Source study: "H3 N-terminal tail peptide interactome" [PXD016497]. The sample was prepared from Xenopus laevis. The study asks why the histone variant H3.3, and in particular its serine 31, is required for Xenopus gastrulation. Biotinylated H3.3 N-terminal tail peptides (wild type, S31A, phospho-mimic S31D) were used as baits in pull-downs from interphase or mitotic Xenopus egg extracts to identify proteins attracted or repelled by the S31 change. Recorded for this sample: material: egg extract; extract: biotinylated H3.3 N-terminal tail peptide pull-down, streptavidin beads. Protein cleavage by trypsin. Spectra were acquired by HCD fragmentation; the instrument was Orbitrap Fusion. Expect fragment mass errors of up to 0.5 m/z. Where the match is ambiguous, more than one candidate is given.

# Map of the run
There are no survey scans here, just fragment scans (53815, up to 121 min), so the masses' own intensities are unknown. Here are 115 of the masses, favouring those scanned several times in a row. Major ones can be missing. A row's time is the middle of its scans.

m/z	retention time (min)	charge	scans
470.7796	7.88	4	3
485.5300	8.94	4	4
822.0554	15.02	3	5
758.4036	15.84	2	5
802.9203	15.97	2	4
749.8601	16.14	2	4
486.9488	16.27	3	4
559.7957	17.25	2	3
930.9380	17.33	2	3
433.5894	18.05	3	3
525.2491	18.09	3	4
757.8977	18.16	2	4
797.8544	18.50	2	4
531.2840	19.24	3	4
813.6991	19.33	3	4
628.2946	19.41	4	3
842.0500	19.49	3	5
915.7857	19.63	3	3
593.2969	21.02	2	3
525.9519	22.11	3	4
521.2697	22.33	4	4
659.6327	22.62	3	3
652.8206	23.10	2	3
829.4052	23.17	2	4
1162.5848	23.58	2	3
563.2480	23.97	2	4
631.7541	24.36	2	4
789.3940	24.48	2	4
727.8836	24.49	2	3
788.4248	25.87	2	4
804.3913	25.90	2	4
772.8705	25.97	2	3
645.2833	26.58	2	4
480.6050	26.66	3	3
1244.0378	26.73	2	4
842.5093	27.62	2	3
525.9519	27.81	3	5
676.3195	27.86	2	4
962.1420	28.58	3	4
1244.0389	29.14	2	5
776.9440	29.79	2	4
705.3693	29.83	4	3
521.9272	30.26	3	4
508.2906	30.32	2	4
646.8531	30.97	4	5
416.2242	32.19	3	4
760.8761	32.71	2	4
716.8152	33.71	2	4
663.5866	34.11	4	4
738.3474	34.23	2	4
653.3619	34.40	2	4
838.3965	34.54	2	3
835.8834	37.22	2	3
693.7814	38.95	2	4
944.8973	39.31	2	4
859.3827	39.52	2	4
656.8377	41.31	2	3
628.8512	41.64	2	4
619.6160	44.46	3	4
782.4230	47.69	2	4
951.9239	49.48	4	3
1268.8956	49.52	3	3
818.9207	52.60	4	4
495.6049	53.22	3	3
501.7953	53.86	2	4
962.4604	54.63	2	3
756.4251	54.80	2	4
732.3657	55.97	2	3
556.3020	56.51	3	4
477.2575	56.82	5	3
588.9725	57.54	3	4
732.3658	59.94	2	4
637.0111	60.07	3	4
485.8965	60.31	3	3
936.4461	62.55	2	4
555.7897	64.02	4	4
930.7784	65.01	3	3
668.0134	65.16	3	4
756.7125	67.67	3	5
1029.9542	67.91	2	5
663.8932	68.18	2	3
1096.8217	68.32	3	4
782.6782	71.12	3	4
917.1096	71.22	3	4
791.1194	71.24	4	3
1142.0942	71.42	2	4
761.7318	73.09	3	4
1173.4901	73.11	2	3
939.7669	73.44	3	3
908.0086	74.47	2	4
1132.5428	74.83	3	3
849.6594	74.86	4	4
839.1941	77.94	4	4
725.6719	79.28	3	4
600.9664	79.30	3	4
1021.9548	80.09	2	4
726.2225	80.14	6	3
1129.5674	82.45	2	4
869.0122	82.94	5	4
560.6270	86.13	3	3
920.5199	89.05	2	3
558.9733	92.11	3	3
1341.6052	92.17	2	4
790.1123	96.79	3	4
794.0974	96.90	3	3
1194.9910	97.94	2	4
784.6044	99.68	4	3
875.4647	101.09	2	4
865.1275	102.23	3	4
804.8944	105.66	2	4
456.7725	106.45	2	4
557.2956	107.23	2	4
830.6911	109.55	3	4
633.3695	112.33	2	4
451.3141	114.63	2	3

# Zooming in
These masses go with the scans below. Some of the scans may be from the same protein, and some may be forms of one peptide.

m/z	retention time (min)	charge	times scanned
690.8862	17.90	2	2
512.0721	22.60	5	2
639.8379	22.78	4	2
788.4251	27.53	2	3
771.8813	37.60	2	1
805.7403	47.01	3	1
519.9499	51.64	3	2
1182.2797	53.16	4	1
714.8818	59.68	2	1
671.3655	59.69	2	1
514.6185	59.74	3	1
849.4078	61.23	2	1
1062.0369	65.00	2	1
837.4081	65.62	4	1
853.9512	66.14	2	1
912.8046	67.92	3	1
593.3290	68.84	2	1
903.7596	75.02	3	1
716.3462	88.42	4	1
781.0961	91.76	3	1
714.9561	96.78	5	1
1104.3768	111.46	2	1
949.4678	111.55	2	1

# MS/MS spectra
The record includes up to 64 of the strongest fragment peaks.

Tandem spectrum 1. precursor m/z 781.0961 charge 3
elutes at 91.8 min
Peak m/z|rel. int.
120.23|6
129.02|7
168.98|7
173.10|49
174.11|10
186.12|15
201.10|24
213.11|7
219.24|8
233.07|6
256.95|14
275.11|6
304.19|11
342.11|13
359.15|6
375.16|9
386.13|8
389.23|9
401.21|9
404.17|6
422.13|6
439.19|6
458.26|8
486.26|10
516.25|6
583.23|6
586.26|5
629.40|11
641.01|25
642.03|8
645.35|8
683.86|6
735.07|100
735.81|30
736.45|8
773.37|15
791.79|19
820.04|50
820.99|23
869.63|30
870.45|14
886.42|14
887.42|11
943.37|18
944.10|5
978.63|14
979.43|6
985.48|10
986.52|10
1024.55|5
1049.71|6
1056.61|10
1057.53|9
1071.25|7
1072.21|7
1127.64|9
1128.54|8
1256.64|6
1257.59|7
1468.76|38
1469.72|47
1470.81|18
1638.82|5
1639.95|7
Peak labels: 401.21 -> y3+, 516.25 -> y4+, 645.35 -> y5+, 773.37 -> y6+, 886.42 -> y7+, 985.48 -> y8+, 1056.61 -> y9+, 1127.64 -> y10+, 1256.64 -> y11+, 458.26 -> y12+++, 1468.76 -> y13+, 735.07 -> y13++, 791.79 -> y14++, 1638.82 -> y15+, 820.04 -> y15++, 869.63 -> y16++, 943.37 -> y17++, 978.63 -> y18++, 1071.25 -> y20++, 201.10 -> b2+, 386.13 -> b4+, 439.19 -> b5-H2O+, 586.26 -> b6-H2O+, 173.10 -> a2+, 120.23 -> F immonium, 1057.53 -> y9+ 13C
Putative peptide: TVGQAFVGLPDEAAVLKEDLLR
Confidence: 99%

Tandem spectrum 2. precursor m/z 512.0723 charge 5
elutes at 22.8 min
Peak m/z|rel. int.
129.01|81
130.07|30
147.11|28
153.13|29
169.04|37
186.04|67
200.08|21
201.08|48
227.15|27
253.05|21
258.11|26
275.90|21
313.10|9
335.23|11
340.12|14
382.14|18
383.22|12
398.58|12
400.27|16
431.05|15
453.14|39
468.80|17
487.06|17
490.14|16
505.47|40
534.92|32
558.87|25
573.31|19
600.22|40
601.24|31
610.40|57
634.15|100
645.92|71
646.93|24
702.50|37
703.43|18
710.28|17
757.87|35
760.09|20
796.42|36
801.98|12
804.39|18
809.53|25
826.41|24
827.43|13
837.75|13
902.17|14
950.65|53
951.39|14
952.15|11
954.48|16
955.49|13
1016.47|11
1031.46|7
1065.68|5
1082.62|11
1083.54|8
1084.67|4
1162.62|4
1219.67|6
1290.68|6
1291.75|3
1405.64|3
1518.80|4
Peak labels: 147.11 -> y1+, 573.31 -> y5+, 826.41 -> y7+, 954.48 -> y8+, 1082.62 -> y9+, 1219.67 -> y10+, 1290.68 -> y11+, 645.92 -> y11++, 431.05 -> y11+++, 702.50 -> y12++, 837.75 -> y15++, 558.87 -> y15+++, 902.17 -> y16++, 201.08 -> b2+, 453.14 -> b4+, 227.15 -> b4++, 600.22 -> b5+, 634.15 -> b12++, 804.39 -> b22+++, 129.01 -> y1-H2O+, 258.11 -> y2-H2O+, 1065.68 -> y9-NH3+, 534.92 -> b15+++ or y14+++, 610.40 -> y10++ or b17+++, 801.98 -> b15++ or y14++, 827.43 -> y7+ 13C, 1083.54 -> y9+ 13C, 1291.75 -> y11+ 13C
Putative peptide: LSHDFPGEAAQIAHQKPRPTVEK
Confidence: 99%

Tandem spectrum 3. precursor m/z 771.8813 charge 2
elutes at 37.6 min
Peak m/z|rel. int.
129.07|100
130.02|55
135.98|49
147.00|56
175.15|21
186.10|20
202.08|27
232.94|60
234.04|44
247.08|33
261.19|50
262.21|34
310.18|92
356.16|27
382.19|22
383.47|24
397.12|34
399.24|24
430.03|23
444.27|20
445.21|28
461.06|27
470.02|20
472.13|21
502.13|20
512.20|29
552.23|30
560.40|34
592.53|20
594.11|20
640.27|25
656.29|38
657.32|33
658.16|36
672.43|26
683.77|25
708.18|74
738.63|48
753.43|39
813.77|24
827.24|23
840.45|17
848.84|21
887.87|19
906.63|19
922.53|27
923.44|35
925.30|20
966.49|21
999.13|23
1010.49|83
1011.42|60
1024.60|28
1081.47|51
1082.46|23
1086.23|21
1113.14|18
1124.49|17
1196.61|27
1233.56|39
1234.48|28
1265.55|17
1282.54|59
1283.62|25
Peak labels: 175.15 -> y1+, 552.23 -> y4+, 923.44 -> y7+, 1010.49 -> y8+, 1081.47 -> y9+, 1282.54 -> y11+, 261.19 -> b2+, 1265.55 -> y11-NH3+, 444.27 -> b4-H2O+, 445.21 -> b4-NH3+, 135.98 -> Y immonium, 1011.42 -> y8+ 13C, 1082.46 -> y9+ 13C, 1283.62 -> y11+ 13C
Putative peptide: FLSNASENQTYLR
Confidence: 99%

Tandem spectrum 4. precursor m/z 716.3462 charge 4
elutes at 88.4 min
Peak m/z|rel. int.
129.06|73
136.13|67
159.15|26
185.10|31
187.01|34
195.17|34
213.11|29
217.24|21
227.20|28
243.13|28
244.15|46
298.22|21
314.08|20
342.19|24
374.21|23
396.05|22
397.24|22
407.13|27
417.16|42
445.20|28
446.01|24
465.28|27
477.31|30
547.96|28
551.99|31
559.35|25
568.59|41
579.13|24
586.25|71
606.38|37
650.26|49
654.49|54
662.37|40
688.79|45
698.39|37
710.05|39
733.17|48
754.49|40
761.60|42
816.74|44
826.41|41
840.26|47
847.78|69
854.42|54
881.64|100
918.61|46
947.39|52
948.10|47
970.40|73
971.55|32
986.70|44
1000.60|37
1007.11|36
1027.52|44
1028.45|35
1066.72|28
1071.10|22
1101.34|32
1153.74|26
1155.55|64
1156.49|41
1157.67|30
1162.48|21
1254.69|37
Peak labels: 417.16 -> y3+, 547.96 -> y4+, 662.37 -> y5+, 733.17 -> y6+, 1027.52 -> y8+, 1155.55 -> y9+, 1254.69 -> y10+, 816.74 -> y14++, 881.64 -> y15++, 947.39 -> y16++, 970.40 -> b8+, 854.42 -> b15++, 918.61 -> b16++, 342.19 -> a3+, 1101.34 -> b9+ or b19++, 136.13 -> Y immonium, 971.55 -> b8+ 13C, 1028.45 -> y8+ 13C, 1156.49 -> y9+ 13C
Putative peptide: LKQENDELMELAGHVQYMANMIER
Confidence: 90%

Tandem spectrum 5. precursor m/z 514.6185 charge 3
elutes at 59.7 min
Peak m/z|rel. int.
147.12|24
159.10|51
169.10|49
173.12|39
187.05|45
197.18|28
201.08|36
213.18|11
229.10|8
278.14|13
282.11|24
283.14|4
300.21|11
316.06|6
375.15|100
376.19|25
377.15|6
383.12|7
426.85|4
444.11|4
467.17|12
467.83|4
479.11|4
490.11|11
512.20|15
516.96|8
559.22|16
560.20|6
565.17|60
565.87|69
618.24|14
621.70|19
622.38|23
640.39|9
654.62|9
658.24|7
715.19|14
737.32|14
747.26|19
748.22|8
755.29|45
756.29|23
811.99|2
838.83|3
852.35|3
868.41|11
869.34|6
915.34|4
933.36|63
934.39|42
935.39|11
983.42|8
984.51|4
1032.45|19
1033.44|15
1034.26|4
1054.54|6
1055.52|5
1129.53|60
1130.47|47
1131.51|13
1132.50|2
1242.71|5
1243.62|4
Peak labels: 147.12 -> y1+, 278.14 -> y2+, 375.15 -> y3+, 490.11 -> y4+, 618.24 -> y5+, 747.26 -> y6+, 933.36 -> y7+, 467.17 -> y7++, 1032.45 -> y8+, 516.96 -> y8++, 1129.53 -> y9+, 565.17 -> y9++, 1242.71 -> y10+, 621.70 -> y10++, 715.19 -> y12++, 201.08 -> b2+, 300.21 -> b3+, 915.34 -> y7-H2O+, 282.11 -> b3-H2O+, 173.12 -> a2+, 159.10 -> W immonium, 376.19 -> y3+ 13C, 748.22 -> y6+ 13C, 934.39 -> y7+ 13C, 1033.44 -> y8+ 13C, 1130.47 -> y9+ 13C, 1243.62 -> y10+ 13C
Putative peptide: LSVLPVWEKDPMK
Confidence: 99%

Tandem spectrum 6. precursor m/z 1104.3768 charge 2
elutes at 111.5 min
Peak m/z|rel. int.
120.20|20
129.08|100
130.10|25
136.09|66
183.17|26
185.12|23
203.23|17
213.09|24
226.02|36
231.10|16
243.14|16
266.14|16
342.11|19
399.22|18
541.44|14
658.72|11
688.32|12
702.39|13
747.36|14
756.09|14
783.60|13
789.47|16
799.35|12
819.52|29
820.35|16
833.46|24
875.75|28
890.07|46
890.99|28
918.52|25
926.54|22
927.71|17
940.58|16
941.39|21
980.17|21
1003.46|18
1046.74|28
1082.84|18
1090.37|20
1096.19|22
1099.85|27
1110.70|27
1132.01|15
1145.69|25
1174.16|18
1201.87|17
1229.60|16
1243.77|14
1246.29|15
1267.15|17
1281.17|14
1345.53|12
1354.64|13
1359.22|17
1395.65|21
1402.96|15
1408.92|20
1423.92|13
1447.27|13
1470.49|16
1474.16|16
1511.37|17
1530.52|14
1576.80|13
Peak labels: nothing assigned
Putative peptide: not identified

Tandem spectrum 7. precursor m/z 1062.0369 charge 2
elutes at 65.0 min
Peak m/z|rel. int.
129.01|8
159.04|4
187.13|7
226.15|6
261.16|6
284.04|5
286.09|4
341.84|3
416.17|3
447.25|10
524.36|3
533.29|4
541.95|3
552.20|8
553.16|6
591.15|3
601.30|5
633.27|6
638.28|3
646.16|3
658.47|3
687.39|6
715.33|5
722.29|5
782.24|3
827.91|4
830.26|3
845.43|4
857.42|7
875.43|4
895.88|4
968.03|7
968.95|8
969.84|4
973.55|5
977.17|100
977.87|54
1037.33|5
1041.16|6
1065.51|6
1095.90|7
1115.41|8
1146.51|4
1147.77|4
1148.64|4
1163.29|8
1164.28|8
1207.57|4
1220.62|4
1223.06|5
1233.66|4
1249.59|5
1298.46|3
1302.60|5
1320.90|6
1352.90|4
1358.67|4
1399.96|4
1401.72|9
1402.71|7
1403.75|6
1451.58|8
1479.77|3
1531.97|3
Peak labels: 261.16 -> y2+, 447.25 -> y4+, 633.27 -> y5+, 875.43 -> y7+, 1146.51 -> y10+, 1401.72 -> y13+, 977.17 -> y18++, 722.29 -> b7+, 129.01 -> y1-H2O+, 857.42 -> y7-H2O+, 159.04 -> W immonium, 1402.71 -> y13+ 13C
Putative peptide: VAPPTQQPSALGTELWGENK
Confidence: 85%

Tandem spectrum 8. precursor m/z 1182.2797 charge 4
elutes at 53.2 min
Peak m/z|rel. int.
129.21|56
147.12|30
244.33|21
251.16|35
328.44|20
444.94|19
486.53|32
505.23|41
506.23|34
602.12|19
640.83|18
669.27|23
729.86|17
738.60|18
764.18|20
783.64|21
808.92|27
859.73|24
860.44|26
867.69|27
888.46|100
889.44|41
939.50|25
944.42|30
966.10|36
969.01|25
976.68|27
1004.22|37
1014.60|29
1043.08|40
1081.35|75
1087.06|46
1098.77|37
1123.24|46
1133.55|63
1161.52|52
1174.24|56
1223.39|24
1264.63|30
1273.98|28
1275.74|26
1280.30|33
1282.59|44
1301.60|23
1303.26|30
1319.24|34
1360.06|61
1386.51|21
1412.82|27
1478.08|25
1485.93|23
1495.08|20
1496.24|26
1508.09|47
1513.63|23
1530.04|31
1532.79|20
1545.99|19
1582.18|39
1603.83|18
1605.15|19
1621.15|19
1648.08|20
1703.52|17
Peak labels: 147.12 -> y1+, 505.23 -> y4+, 888.46 -> y8+, 444.94 -> y8++, 1648.08 -> y28++, 1223.39 -> y31+++, 860.44 -> b21+++, 1098.77 -> b27+++, 1703.52 -> b28++, 1280.30 -> b32+++, 129.21 -> y1-H2O+, 1301.60 -> y12-H2O+, 889.44 -> y8+ 13C
Putative peptide: AKPVKQDQYEENNEEEMEEEEKEQEEALESNTPTANPFNK at M+1
Confidence: 60%

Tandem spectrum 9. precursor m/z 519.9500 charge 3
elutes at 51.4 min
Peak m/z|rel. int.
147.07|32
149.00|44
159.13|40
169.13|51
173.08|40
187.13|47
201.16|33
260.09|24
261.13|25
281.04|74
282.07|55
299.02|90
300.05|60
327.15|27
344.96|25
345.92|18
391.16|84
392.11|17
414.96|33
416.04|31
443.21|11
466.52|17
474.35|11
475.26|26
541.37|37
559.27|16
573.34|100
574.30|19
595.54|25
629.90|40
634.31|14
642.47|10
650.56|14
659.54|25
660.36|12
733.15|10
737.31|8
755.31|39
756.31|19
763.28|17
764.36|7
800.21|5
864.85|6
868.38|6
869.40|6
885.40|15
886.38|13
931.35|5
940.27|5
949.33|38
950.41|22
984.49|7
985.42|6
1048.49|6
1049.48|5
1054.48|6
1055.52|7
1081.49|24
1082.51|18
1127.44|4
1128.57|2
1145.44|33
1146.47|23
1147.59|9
Relative to scan 5, this peptide measures about 15.99 Da heavier. The peaks in common include that scan's b2+ and y1+. Shifted by that mass, divided by the ion's charge: that scan's y3+ to 391.16, y5+ to 634.31, y6+ to 763.28, y7+ to 949.33, y7++ to 475.26.
Peak labels: 147.07 -> y1+, 391.16 -> y3+, 634.31 -> y5+, 763.28 -> y6+, 949.33 -> y7+, 475.26 -> y7++, 1048.49 -> y8+, 1145.44 -> y9+, 573.34 -> y9++, 629.90 -> y10++, 201.16 -> b2+, 931.35 -> y7-H2O+, 1127.44 -> y9-H2O+, 173.08 -> a2+, 159.13 -> W immonium, 392.11 -> y3+ 13C, 764.36 -> y6+ 13C, 950.41 -> y7+ 13C, 1128.57 -> y9-H2O+ 13C, 1146.47 -> y9+ 13C
Putative peptide: LSVLPVWEKDPM(ox)K
Confidence: 99%

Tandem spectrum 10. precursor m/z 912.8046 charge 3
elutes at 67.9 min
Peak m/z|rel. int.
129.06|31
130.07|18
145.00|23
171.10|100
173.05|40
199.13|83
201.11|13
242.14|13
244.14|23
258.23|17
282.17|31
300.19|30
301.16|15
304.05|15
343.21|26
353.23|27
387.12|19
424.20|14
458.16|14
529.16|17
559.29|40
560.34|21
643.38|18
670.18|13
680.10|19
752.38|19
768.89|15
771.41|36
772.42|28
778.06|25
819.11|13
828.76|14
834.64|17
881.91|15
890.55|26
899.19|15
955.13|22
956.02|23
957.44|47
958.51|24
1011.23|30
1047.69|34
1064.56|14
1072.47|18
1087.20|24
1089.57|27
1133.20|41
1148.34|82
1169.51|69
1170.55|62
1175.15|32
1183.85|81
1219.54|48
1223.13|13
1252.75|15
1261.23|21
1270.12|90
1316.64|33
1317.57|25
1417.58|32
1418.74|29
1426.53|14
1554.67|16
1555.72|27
Peak labels: 559.29 -> y5+, 771.41 -> y7+, 957.44 -> y9+, 1072.47 -> y10+, 1169.51 -> y11+, 1316.64 -> y12+, 1417.58 -> y13+, 1554.67 -> y14+, 778.06 -> y14++, 834.64 -> y15++, 955.13 -> y17++, 1047.69 -> y19++, 1148.34 -> y21++, 1183.85 -> y22++, 1219.54 -> y23++, 1270.12 -> y24++, 199.13 -> b2+, 300.19 -> b3+, 529.16 -> b6+, 643.38 -> b7+, 890.55 -> b17++, 1089.57 -> b21++, 768.89 -> y14-H2O++, 282.17 -> b3-H2O+, 353.23 -> b4-H2O+, 424.20 -> b5-H2O+, 171.10 -> a2+, 343.21 -> a4+, 881.91 -> b17-NH3++ or b17-H2O++, 958.51 -> y9+ 13C, 1170.55 -> y11+ 13C, 1317.57 -> y12+ 13C, 1418.74 -> y13+ 13C
Putative peptide: VVTAASNNAIQLHTFPDGEPDGILTR
Confidence: 99%

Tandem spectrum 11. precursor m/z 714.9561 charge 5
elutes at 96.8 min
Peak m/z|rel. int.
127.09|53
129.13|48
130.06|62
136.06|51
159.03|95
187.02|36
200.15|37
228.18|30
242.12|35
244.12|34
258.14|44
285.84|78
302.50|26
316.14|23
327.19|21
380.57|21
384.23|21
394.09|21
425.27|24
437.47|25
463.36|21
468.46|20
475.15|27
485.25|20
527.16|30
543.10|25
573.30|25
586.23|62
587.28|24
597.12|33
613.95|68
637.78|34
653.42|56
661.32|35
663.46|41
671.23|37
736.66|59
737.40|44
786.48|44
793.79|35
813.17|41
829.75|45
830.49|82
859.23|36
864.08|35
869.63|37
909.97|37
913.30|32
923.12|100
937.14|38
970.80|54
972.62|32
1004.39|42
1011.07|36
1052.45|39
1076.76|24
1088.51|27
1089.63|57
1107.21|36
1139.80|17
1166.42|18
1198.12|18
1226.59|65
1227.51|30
Peak labels: 302.50 -> y5++, 661.32 -> y6+, 380.57 -> y7++, 859.23 -> y8+, 1089.63 -> y10+, 1226.59 -> y11+, 613.95 -> y11++, 829.75 -> y15++, 923.12 -> y16++, 653.42 -> y17+++, 1088.51 -> y19++, 864.08 -> b15++, 129.13 -> y1-H2O+, 258.14 -> a2+, 159.03 -> W immonium, 1227.51 -> y11+ 13C
Putative peptide: VWEFPPHTTEATCNLWSVFVHETVVGVSRDK
Confidence: 99%

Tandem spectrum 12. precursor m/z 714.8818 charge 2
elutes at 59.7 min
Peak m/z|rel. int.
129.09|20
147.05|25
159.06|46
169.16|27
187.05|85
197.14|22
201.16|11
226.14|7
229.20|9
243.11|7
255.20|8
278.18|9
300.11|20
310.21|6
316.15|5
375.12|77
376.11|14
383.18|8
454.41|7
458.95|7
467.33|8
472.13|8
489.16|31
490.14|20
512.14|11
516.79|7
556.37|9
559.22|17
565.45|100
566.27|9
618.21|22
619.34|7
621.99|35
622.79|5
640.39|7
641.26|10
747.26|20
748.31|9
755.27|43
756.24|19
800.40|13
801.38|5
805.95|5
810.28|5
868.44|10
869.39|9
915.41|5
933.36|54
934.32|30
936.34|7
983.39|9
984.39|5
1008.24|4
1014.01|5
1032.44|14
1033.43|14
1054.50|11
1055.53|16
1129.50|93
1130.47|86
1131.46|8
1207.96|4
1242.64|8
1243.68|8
Against scan 5, the neutral mass is about 113.08 Da lighter. Recurring here: scan 5's y7+, y7++, y8+, y8++, y9+, y9++, y10+ and y10++. Shifted by that mass: scan 5's b3+ to 187.05 (b2+ here).
Peak labels: 147.05 -> y1+, 278.18 -> y2+, 375.12 -> y3+, 490.14 -> y4+, 618.21 -> y5+, 747.26 -> y6+, 933.36 -> y7+, 467.33 -> y7++, 1032.44 -> y8+, 516.79 -> y8++, 1129.50 -> y9+, 565.45 -> y9++, 1242.64 -> y10+, 621.99 -> y10++, 187.05 -> b2+, 300.11 -> b3+, 1054.50 -> b9+, 129.09 -> y1-H2O+, 472.13 -> y4-H2O+, 915.41 -> y7-H2O+, 556.37 -> y9-H2O++, 169.16 -> b2-H2O+, 376.11 -> y3+ 13C, 619.34 -> y5+ 13C, 748.31 -> y6+ 13C, 934.32 -> y7+ 13C, 1243.68 -> y10+ 13C
Putative peptide: SVLPVWEKDPMK
Confidence: 99%

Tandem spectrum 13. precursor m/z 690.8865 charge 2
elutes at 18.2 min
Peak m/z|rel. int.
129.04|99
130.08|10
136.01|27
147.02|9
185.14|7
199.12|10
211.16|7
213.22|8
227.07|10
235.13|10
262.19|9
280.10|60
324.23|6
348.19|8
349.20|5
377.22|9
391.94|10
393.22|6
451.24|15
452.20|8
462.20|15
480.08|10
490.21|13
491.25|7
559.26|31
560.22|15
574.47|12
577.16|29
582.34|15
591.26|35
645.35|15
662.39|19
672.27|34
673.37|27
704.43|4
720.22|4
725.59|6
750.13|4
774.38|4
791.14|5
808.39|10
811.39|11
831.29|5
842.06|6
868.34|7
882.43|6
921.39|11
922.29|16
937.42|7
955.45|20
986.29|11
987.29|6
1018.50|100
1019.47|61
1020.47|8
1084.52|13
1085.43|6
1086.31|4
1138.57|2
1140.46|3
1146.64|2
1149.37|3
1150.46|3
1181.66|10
Peak labels: 147.02 -> y1+, 490.21 -> y4+, 720.22 -> y6+, 1018.50 -> y10+, 1146.64 -> y11+, 235.13 -> b2+, 462.20 -> b4+, 129.04 -> y1-H2O+, 774.38 -> y7-NH3+, 831.29 -> y8-NH3+, 451.24 -> y9-H2O++, 1019.47 -> y10+ 13C
Putative peptide: HPKVAGAVMETLK
Confidence: 65%

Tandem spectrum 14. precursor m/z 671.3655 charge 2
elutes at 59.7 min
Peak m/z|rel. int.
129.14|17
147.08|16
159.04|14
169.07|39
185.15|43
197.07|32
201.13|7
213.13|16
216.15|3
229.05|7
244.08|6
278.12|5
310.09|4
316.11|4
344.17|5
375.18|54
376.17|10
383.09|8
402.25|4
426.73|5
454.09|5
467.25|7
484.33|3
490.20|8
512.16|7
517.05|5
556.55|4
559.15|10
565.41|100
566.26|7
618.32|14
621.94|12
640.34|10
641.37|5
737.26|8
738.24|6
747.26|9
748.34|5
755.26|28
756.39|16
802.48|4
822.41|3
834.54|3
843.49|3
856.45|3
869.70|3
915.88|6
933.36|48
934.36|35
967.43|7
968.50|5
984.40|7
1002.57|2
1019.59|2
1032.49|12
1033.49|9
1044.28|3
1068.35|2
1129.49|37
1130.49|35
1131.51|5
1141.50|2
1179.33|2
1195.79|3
Against scan 12, this peptide measures about 87.03 Da lighter. Recurring here: scan 12's y5+, y6+, y7+, y7++, y8+, y9+, y9++ and y10++. Shifted by that mass: that scan's b3+ to 213.13 (b2+ here), b9+ to 967.43 (b8+ here).
Peak labels: 147.08 -> y1+, 278.12 -> y2+, 375.18 -> y3+, 490.20 -> y4+, 618.32 -> y5+, 747.26 -> y6+, 933.36 -> y7+, 467.25 -> y7++, 1032.49 -> y8+, 1129.49 -> y9+, 565.41 -> y9++, 621.94 -> y10++, 213.13 -> b2+, 310.09 -> b3+, 967.43 -> b8+, 129.14 -> y1-H2O+, 834.54 -> b7-H2O+, 185.15 -> a2+, 159.04 -> W immonium, 376.17 -> y3+ 13C, 748.34 -> y6+ 13C, 934.36 -> y7+ 13C, 968.50 -> b8+ 13C, 1033.49 -> y8+ 13C
Putative peptide: VLPVWEKDPMK
Confidence: 99%

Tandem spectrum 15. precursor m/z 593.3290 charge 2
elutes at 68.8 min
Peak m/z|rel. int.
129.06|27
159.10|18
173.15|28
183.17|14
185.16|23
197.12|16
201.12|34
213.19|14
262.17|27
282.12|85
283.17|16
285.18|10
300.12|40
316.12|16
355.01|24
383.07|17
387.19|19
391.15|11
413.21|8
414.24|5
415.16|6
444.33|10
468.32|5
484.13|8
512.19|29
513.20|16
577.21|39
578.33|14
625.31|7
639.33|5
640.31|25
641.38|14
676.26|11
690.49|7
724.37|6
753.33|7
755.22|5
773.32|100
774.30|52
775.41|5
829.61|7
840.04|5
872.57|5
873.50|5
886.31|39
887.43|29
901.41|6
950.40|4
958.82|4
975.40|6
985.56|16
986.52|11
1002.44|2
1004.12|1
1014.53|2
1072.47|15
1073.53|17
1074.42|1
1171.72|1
Compared with scan 5, the neutral mass is about 356.19 Da lighter. The peaks in common include scan 5's b2+ and b3+. Shifted by that mass: that scan's y5+ to 262.17 (y2+ here), y6+ to 391.15 (y3+ here), y7+ to 577.21 (y4+ here), y8+ to 676.26 (y5+ here), y9+ to 773.32 (y6+ here).
Peak labels: 262.17 -> y2+, 391.15 -> y3+, 577.21 -> y4+, 676.26 -> y5+, 773.32 -> y6+, 387.19 -> y6++, 886.31 -> y7+, 985.56 -> y8+, 1072.47 -> y9+, 201.12 -> b2+, 300.12 -> b3+, 413.21 -> b4+, 755.22 -> y6-H2O+, 183.17 -> b2-H2O+, 282.12 -> b3-H2O+, 173.15 -> a2+, 159.10 -> W immonium, 578.33 -> y4+ 13C, 774.30 -> y6+ 13C, 986.52 -> y8+ 13C
Putative peptide: LSVLPVWEKD
Confidence: 99%

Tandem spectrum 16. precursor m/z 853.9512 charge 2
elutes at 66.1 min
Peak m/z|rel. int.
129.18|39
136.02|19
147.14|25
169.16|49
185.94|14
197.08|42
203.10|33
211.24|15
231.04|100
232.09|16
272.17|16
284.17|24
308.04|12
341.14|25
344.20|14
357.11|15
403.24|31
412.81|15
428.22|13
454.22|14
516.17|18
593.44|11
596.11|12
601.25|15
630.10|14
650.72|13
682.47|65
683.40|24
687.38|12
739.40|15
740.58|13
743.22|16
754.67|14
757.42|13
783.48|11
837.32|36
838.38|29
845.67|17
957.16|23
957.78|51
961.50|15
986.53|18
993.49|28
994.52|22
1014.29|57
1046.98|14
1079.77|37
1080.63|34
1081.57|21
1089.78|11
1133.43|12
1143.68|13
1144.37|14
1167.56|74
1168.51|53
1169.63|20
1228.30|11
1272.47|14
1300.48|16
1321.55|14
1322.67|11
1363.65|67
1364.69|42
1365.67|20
Peak labels: 147.14 -> y1+, 403.24 -> y4+, 516.17 -> y5+, 837.32 -> y8+, 993.49 -> y10+, 1167.56 -> y12+, 1363.65 -> y14+, 682.47 -> y14++, 231.04 -> b2+, 344.20 -> b3+, 129.18 -> y1-H2O+, 203.10 -> a2+, 994.52 -> y10+ 13C, 1168.51 -> y12+ 13C, 1364.69 -> y14+ 13C
Putative peptide: TEIPVSSGVSSFIGQAK
Confidence: 99%

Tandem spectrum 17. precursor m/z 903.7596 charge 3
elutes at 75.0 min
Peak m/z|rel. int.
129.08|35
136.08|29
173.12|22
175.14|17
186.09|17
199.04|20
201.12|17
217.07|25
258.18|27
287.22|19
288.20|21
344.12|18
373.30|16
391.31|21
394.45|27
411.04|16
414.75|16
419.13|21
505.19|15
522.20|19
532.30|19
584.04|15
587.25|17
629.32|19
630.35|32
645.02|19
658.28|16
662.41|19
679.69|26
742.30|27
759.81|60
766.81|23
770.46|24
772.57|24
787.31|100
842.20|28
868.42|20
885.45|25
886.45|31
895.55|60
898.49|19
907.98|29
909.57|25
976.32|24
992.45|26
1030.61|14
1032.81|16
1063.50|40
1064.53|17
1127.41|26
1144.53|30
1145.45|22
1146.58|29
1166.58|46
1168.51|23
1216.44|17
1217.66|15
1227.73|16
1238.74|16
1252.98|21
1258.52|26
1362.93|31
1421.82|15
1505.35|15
Peak labels: 505.19 -> y4+, 787.31 -> y7+, 394.45 -> y7++, 1063.50 -> y9+, 532.30 -> y9++, 1166.58 -> y10+, 584.04 -> y10++, 742.30 -> b6+, 1144.53 -> b10+, 679.69 -> b12++, 772.57 -> b14++, 129.08 -> y1-H2O+, 770.46 -> y7-NH3+, 217.07 -> b2-H2O+, 1127.41 -> b10-NH3+, 344.12 -> a3+, 629.32 -> b5+ or b11++, 136.08 -> Y immonium, 1064.53 -> y9+ 13C, 1145.45 -> b10+ 13C
Putative peptide: AYHEQLSVSEITNACFEPANQMVK
Confidence: 90%

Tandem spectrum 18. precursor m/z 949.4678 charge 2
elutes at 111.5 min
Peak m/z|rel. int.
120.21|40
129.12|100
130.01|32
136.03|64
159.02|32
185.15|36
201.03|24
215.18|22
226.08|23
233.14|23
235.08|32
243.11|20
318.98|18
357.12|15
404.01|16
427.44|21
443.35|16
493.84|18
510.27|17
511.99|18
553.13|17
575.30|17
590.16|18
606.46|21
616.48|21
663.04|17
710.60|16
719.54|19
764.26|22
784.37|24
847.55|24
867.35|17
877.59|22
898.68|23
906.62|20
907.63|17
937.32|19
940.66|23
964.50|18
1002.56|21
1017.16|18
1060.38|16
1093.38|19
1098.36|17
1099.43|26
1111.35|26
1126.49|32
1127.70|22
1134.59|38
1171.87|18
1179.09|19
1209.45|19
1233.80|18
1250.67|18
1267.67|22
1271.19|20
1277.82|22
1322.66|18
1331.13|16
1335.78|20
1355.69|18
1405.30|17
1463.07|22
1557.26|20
Peak labels: nothing assigned
Putative peptide: no confident match

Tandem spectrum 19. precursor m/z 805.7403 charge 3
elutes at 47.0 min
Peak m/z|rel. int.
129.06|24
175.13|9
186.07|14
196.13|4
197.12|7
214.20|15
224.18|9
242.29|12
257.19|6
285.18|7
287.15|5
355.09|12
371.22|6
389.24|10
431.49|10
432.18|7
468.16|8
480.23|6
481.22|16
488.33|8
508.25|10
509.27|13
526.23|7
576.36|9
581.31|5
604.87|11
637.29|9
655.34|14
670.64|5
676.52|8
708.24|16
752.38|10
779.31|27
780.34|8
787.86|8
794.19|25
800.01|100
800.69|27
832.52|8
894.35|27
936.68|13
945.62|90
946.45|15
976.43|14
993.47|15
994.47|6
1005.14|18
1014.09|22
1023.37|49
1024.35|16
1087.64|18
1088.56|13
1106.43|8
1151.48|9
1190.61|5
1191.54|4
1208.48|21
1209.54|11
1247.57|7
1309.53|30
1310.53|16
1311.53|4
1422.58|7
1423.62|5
Peak labels: 175.13 -> y1+, 637.29 -> y5+, 708.24 -> y6+, 355.09 -> y6++, 779.31 -> y7+, 894.35 -> y8+, 1023.37 -> y9+, 1151.48 -> y10+, 576.36 -> y10++, 1208.48 -> y11+, 604.87 -> y11++, 1309.53 -> y12+, 655.34 -> y12++, 1422.58 -> y13+, 832.52 -> y15++, 945.62 -> y17++, 1014.09 -> y18++, 676.52 -> y18+++, 1087.64 -> y19++, 389.24 -> b3+, 526.23 -> b4+, 993.47 -> b8+, 1106.43 -> b9+, 1005.14 -> y18-H2O++, 371.22 -> b3-H2O+, 508.25 -> b4-H2O+, 509.27 -> b4-NH3+, 976.43 -> b8-NH3+, 1247.57 -> b11-NH3+, 752.38 -> b6+ or b13-H2O++, 800.01 -> precursor-H2O+++, 780.34 -> y7+ 13C, 994.47 -> b8+ 13C, 1024.35 -> y9+ 13C, 1209.54 -> y11+ 13C, 1310.53 -> y12+ 13C, 1423.62 -> y13+ 13C
Putative peptide: QLFHPEQLITGKEDAANNYAR
Confidence: 99%

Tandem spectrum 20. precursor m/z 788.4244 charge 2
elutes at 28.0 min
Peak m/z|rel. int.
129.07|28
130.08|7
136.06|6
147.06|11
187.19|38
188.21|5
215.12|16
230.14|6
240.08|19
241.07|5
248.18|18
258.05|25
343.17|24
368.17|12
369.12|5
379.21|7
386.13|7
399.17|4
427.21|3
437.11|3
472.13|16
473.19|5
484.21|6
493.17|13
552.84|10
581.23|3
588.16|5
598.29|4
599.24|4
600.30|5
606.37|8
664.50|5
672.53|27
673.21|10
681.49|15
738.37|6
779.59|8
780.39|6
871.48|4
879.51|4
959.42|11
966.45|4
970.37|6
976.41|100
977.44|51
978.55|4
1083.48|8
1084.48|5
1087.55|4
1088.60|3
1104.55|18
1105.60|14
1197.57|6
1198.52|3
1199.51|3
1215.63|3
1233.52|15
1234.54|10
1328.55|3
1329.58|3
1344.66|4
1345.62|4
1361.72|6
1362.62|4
Peak labels: 147.06 -> y1+, 248.18 -> y2+, 379.21 -> y3+, 493.17 -> y4+, 606.37 -> y5+, 879.51 -> y8+, 976.41 -> y9+, 1104.55 -> y10+, 552.84 -> y10++, 1233.52 -> y11+, 1361.72 -> y12+, 681.49 -> y12++, 215.12 -> b2+, 343.17 -> b3+, 472.13 -> b4+, 600.30 -> b5+, 871.48 -> b8+, 970.37 -> b9+, 1083.48 -> b10+, 1197.57 -> b11+, 1328.55 -> b12+, 129.07 -> y1-H2O+, 230.14 -> y2-H2O+, 588.16 -> y5-H2O+, 959.42 -> y9-NH3+, 1087.55 -> y10-NH3+, 1215.63 -> y11-H2O+, 1344.66 -> y12-NH3+, 672.53 -> y12-H2O++, 187.19 -> a2+, 779.59 -> precursor-H2O++, 473.19 -> b4+ 13C, 977.44 -> y9+ 13C, 1084.48 -> b10+ 13C, 1088.60 -> y10-NH3+ 13C, 1105.60 -> y10+ 13C, 1198.52 -> b11+ 13C, 1234.54 -> y11+ 13C, 1329.58 -> b12+ 13C, 1362.62 -> y12+ 13C
Putative peptide: TLQEKPSSVLNMTK
Confidence: 99%

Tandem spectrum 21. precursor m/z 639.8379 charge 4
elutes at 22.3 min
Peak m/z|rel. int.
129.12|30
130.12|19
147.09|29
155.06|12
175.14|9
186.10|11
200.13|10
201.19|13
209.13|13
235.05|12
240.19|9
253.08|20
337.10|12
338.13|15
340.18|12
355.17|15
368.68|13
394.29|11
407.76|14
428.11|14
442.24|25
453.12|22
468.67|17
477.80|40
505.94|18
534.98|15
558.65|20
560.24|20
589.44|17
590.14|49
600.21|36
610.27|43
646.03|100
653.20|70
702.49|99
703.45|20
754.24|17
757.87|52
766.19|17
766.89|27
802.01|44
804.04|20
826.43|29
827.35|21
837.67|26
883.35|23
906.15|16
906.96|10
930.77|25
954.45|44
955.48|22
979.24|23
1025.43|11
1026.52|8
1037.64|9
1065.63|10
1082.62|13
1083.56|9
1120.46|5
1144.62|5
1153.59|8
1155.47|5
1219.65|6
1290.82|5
The same neutral mass as scan 2, in a different charge state and at about the same time. The peaks in common include that scan's y7+, y9+, y10+, y11+, y11++, y12++, y15++ and y15+++.
Peak labels: 147.09 -> y1+, 826.43 -> y7+, 1082.62 -> y9+, 1219.65 -> y10+, 1290.82 -> y11+, 646.03 -> y11++, 702.49 -> y12++, 766.89 -> y13++, 837.67 -> y15++, 558.65 -> y15+++, 930.77 -> y17++, 979.24 -> y18++, 653.20 -> y18+++, 201.19 -> b2+, 338.13 -> b3+, 453.12 -> b4+, 600.21 -> b5+, 754.24 -> b7+, 883.35 -> b8+, 442.24 -> b8++, 1025.43 -> b10+, 1153.59 -> b11+, 804.04 -> b22+++, 129.12 -> y1-H2O+, 477.80 -> b9++ or y8++, 534.98 -> y14+++ or b15+++, 610.27 -> b17+++ or y10++, 802.01 -> b15++ or y14++, 954.45 -> y8+ or b9+, 1026.52 -> b10+ 13C, 1083.56 -> y9+ 13C
Putative peptide: LSHDFPGEAAQIAHQKPRPTVEK
Confidence: 99%

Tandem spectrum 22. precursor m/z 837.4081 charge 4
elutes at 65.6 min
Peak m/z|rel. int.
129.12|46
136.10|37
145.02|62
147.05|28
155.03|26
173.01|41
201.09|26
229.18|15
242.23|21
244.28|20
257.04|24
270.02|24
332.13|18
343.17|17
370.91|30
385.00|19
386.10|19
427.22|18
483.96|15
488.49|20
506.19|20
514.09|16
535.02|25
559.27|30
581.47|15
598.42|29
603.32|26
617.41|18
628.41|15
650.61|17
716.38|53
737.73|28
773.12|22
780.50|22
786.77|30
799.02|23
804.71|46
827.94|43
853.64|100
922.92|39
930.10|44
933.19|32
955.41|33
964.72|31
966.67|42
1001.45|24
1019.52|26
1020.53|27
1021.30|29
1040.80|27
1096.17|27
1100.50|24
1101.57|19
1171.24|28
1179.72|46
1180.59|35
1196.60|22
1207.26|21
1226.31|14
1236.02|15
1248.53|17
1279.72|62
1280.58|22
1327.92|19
Peak labels: 147.05 -> y1+, 603.32 -> y5+, 716.38 -> y6+, 966.67 -> y8+, 483.96 -> y8++, 598.42 -> y10++, 773.12 -> y12++, 922.92 -> y14++, 1179.72 -> y18++, 786.77 -> y18+++, 1236.02 -> y19++, 1279.72 -> y20++, 853.64 -> y20+++, 1020.53 -> y25+++, 173.01 -> b2+, 129.12 -> y1-H2O+, 257.04 -> y2-H2O+, 155.03 -> b2-H2O+, 270.02 -> b3-H2O+, 1100.50 -> b11-H2O+, 145.02 -> a2+, 136.10 -> Y immonium, 1101.57 -> b11-H2O+ 13C
Putative peptide: ATDGSEDLSLEQQQHYWYTQHLLSLQQK
Confidence: 90%

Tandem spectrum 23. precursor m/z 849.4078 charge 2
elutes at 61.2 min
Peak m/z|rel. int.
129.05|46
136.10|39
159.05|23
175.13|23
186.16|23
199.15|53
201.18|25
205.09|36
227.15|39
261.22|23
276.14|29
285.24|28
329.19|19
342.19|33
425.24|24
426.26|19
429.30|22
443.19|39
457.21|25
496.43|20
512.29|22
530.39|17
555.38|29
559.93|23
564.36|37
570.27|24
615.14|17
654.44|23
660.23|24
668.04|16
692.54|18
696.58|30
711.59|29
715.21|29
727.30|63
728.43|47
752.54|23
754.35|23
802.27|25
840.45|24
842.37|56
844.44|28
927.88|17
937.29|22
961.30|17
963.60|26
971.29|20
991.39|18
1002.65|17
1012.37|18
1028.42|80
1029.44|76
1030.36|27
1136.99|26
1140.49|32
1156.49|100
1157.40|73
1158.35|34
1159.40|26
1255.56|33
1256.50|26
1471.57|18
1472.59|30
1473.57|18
Peak labels: 175.13 -> y1+, 276.14 -> y2+, 564.36 -> y5+, 727.30 -> y6+, 842.37 -> y7+, 1028.42 -> y8+, 1156.49 -> y9+, 1255.56 -> y10+, 1471.57 -> y12+, 227.15 -> b2+, 342.19 -> b3+, 443.19 -> b4+, 425.24 -> b4-H2O+, 199.15 -> a2+, 840.45 -> precursor-H2O++, 136.10 -> Y immonium, 159.05 -> W immonium, 1157.40 -> y9+ 13C, 1256.50 -> y10+ 13C
Putative peptide: LLDTVQWDYSSNTR
Confidence: 99%

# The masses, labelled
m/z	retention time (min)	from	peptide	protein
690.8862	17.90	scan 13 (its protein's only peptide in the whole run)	HPKVAGAVMETLK (uncertain)	alas1.L, if the peptide is right (rests on one peptide)
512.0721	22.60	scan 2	LSHDFPGEAAQIAHQKPRPTVEK	dapl1.L (or a close relative)
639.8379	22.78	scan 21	LSHDFPGEAAQIAHQKPRPTVEK	dapl1.L (or a close relative)
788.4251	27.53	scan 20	TLQEKPSSVLNMTK	dapl1.L (or a close relative)
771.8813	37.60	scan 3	FLSNASENQTYLR	atr
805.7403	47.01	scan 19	QLFHPEQLITGKEDAANNYAR	tuba
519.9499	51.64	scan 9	LSVLPVWEKDPM(ox)K	TRPM8 channel-associated factor homolog (A0A1L8GZZ1)
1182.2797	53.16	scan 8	AKPVKQDQYEENNEEEMEEEEKEQEEALESNTPTANPFNK at M+1 (uncertain)	wdhd1, if the peptide is right
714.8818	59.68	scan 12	SVLPVWEKDPMK	TRPM8 channel-associated factor homolog (A0A1L8GZZ1)
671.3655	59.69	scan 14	VLPVWEKDPMK	TRPM8 channel-associated factor homolog (A0A1L8GZZ1)
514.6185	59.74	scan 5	LSVLPVWEKDPMK	TRPM8 channel-associated factor homolog (A0A1L8GZZ1)
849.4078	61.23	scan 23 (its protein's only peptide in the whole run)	LLDTVQWDYSSNTR	Protein maelstrom homolog (A0A974DMF8) (rests on one peptide)
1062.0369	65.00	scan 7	VAPPTQQPSALGTELWGENK	BAT2 N-terminal domain-containing protein (A0A974HLV1)
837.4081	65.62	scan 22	ATDGSEDLSLEQQQHYWYTQHLLSLQQK	ylpm1.L
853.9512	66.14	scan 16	TEIPVSSGVSSFIGQAK	ylpm1.L
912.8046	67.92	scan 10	VVTAASNNAIQLHTFPDGEPDGILTR	wdhd1
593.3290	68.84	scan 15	LSVLPVWEKD	TRPM8 channel-associated factor homolog (A0A1L8GZZ1)
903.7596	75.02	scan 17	AYHEQLSVSEITNACFEPANQMVK	a variant or close relative of tuba
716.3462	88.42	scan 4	LKQENDELMELAGHVQYMANMIER	gmnn.L
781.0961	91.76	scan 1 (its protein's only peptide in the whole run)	TVGQAFVGLPDEAAVLKEDLLR	Uncharacterized protein LOC108708239 (A0A1L8HFH1) (rests on one peptide)
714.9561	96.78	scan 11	VWEFPPHTTEATCNLWSVFVHETVVGVSRDK	TRPM8 channel-associated factor homolog (A0A1L8GZZ1)
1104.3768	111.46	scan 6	unknown	-
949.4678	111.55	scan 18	unknown	-

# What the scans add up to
- Scans 2, 20 and 21: 2 peptides of Death-associated protein-like 1.L (dapl1.L, A3KMT2). These scans cover residues 48-61 and 75-97 of its 113 residues. Each could also come from a close relative.
- Scans 5, 9, 11, 12, 14 and 15: 5 peptides of TRPM8 channel-associated factor homolog (LOC108711268, A0A1L8GZZ1). These scans cover residues 751-781 and 884-896 of its 904 residues.
- Scans 16 and 22: 2 peptides of YLP motif-containing protein 1 (ylpm1.L, A0A1L8F978). These scans cover residues 176-203 and 1183-1199 of its 2701 residues.
- Scans 17 and 19: 2 peptides of Tubulin alpha chain (tuba, P08537) or of its close relatives.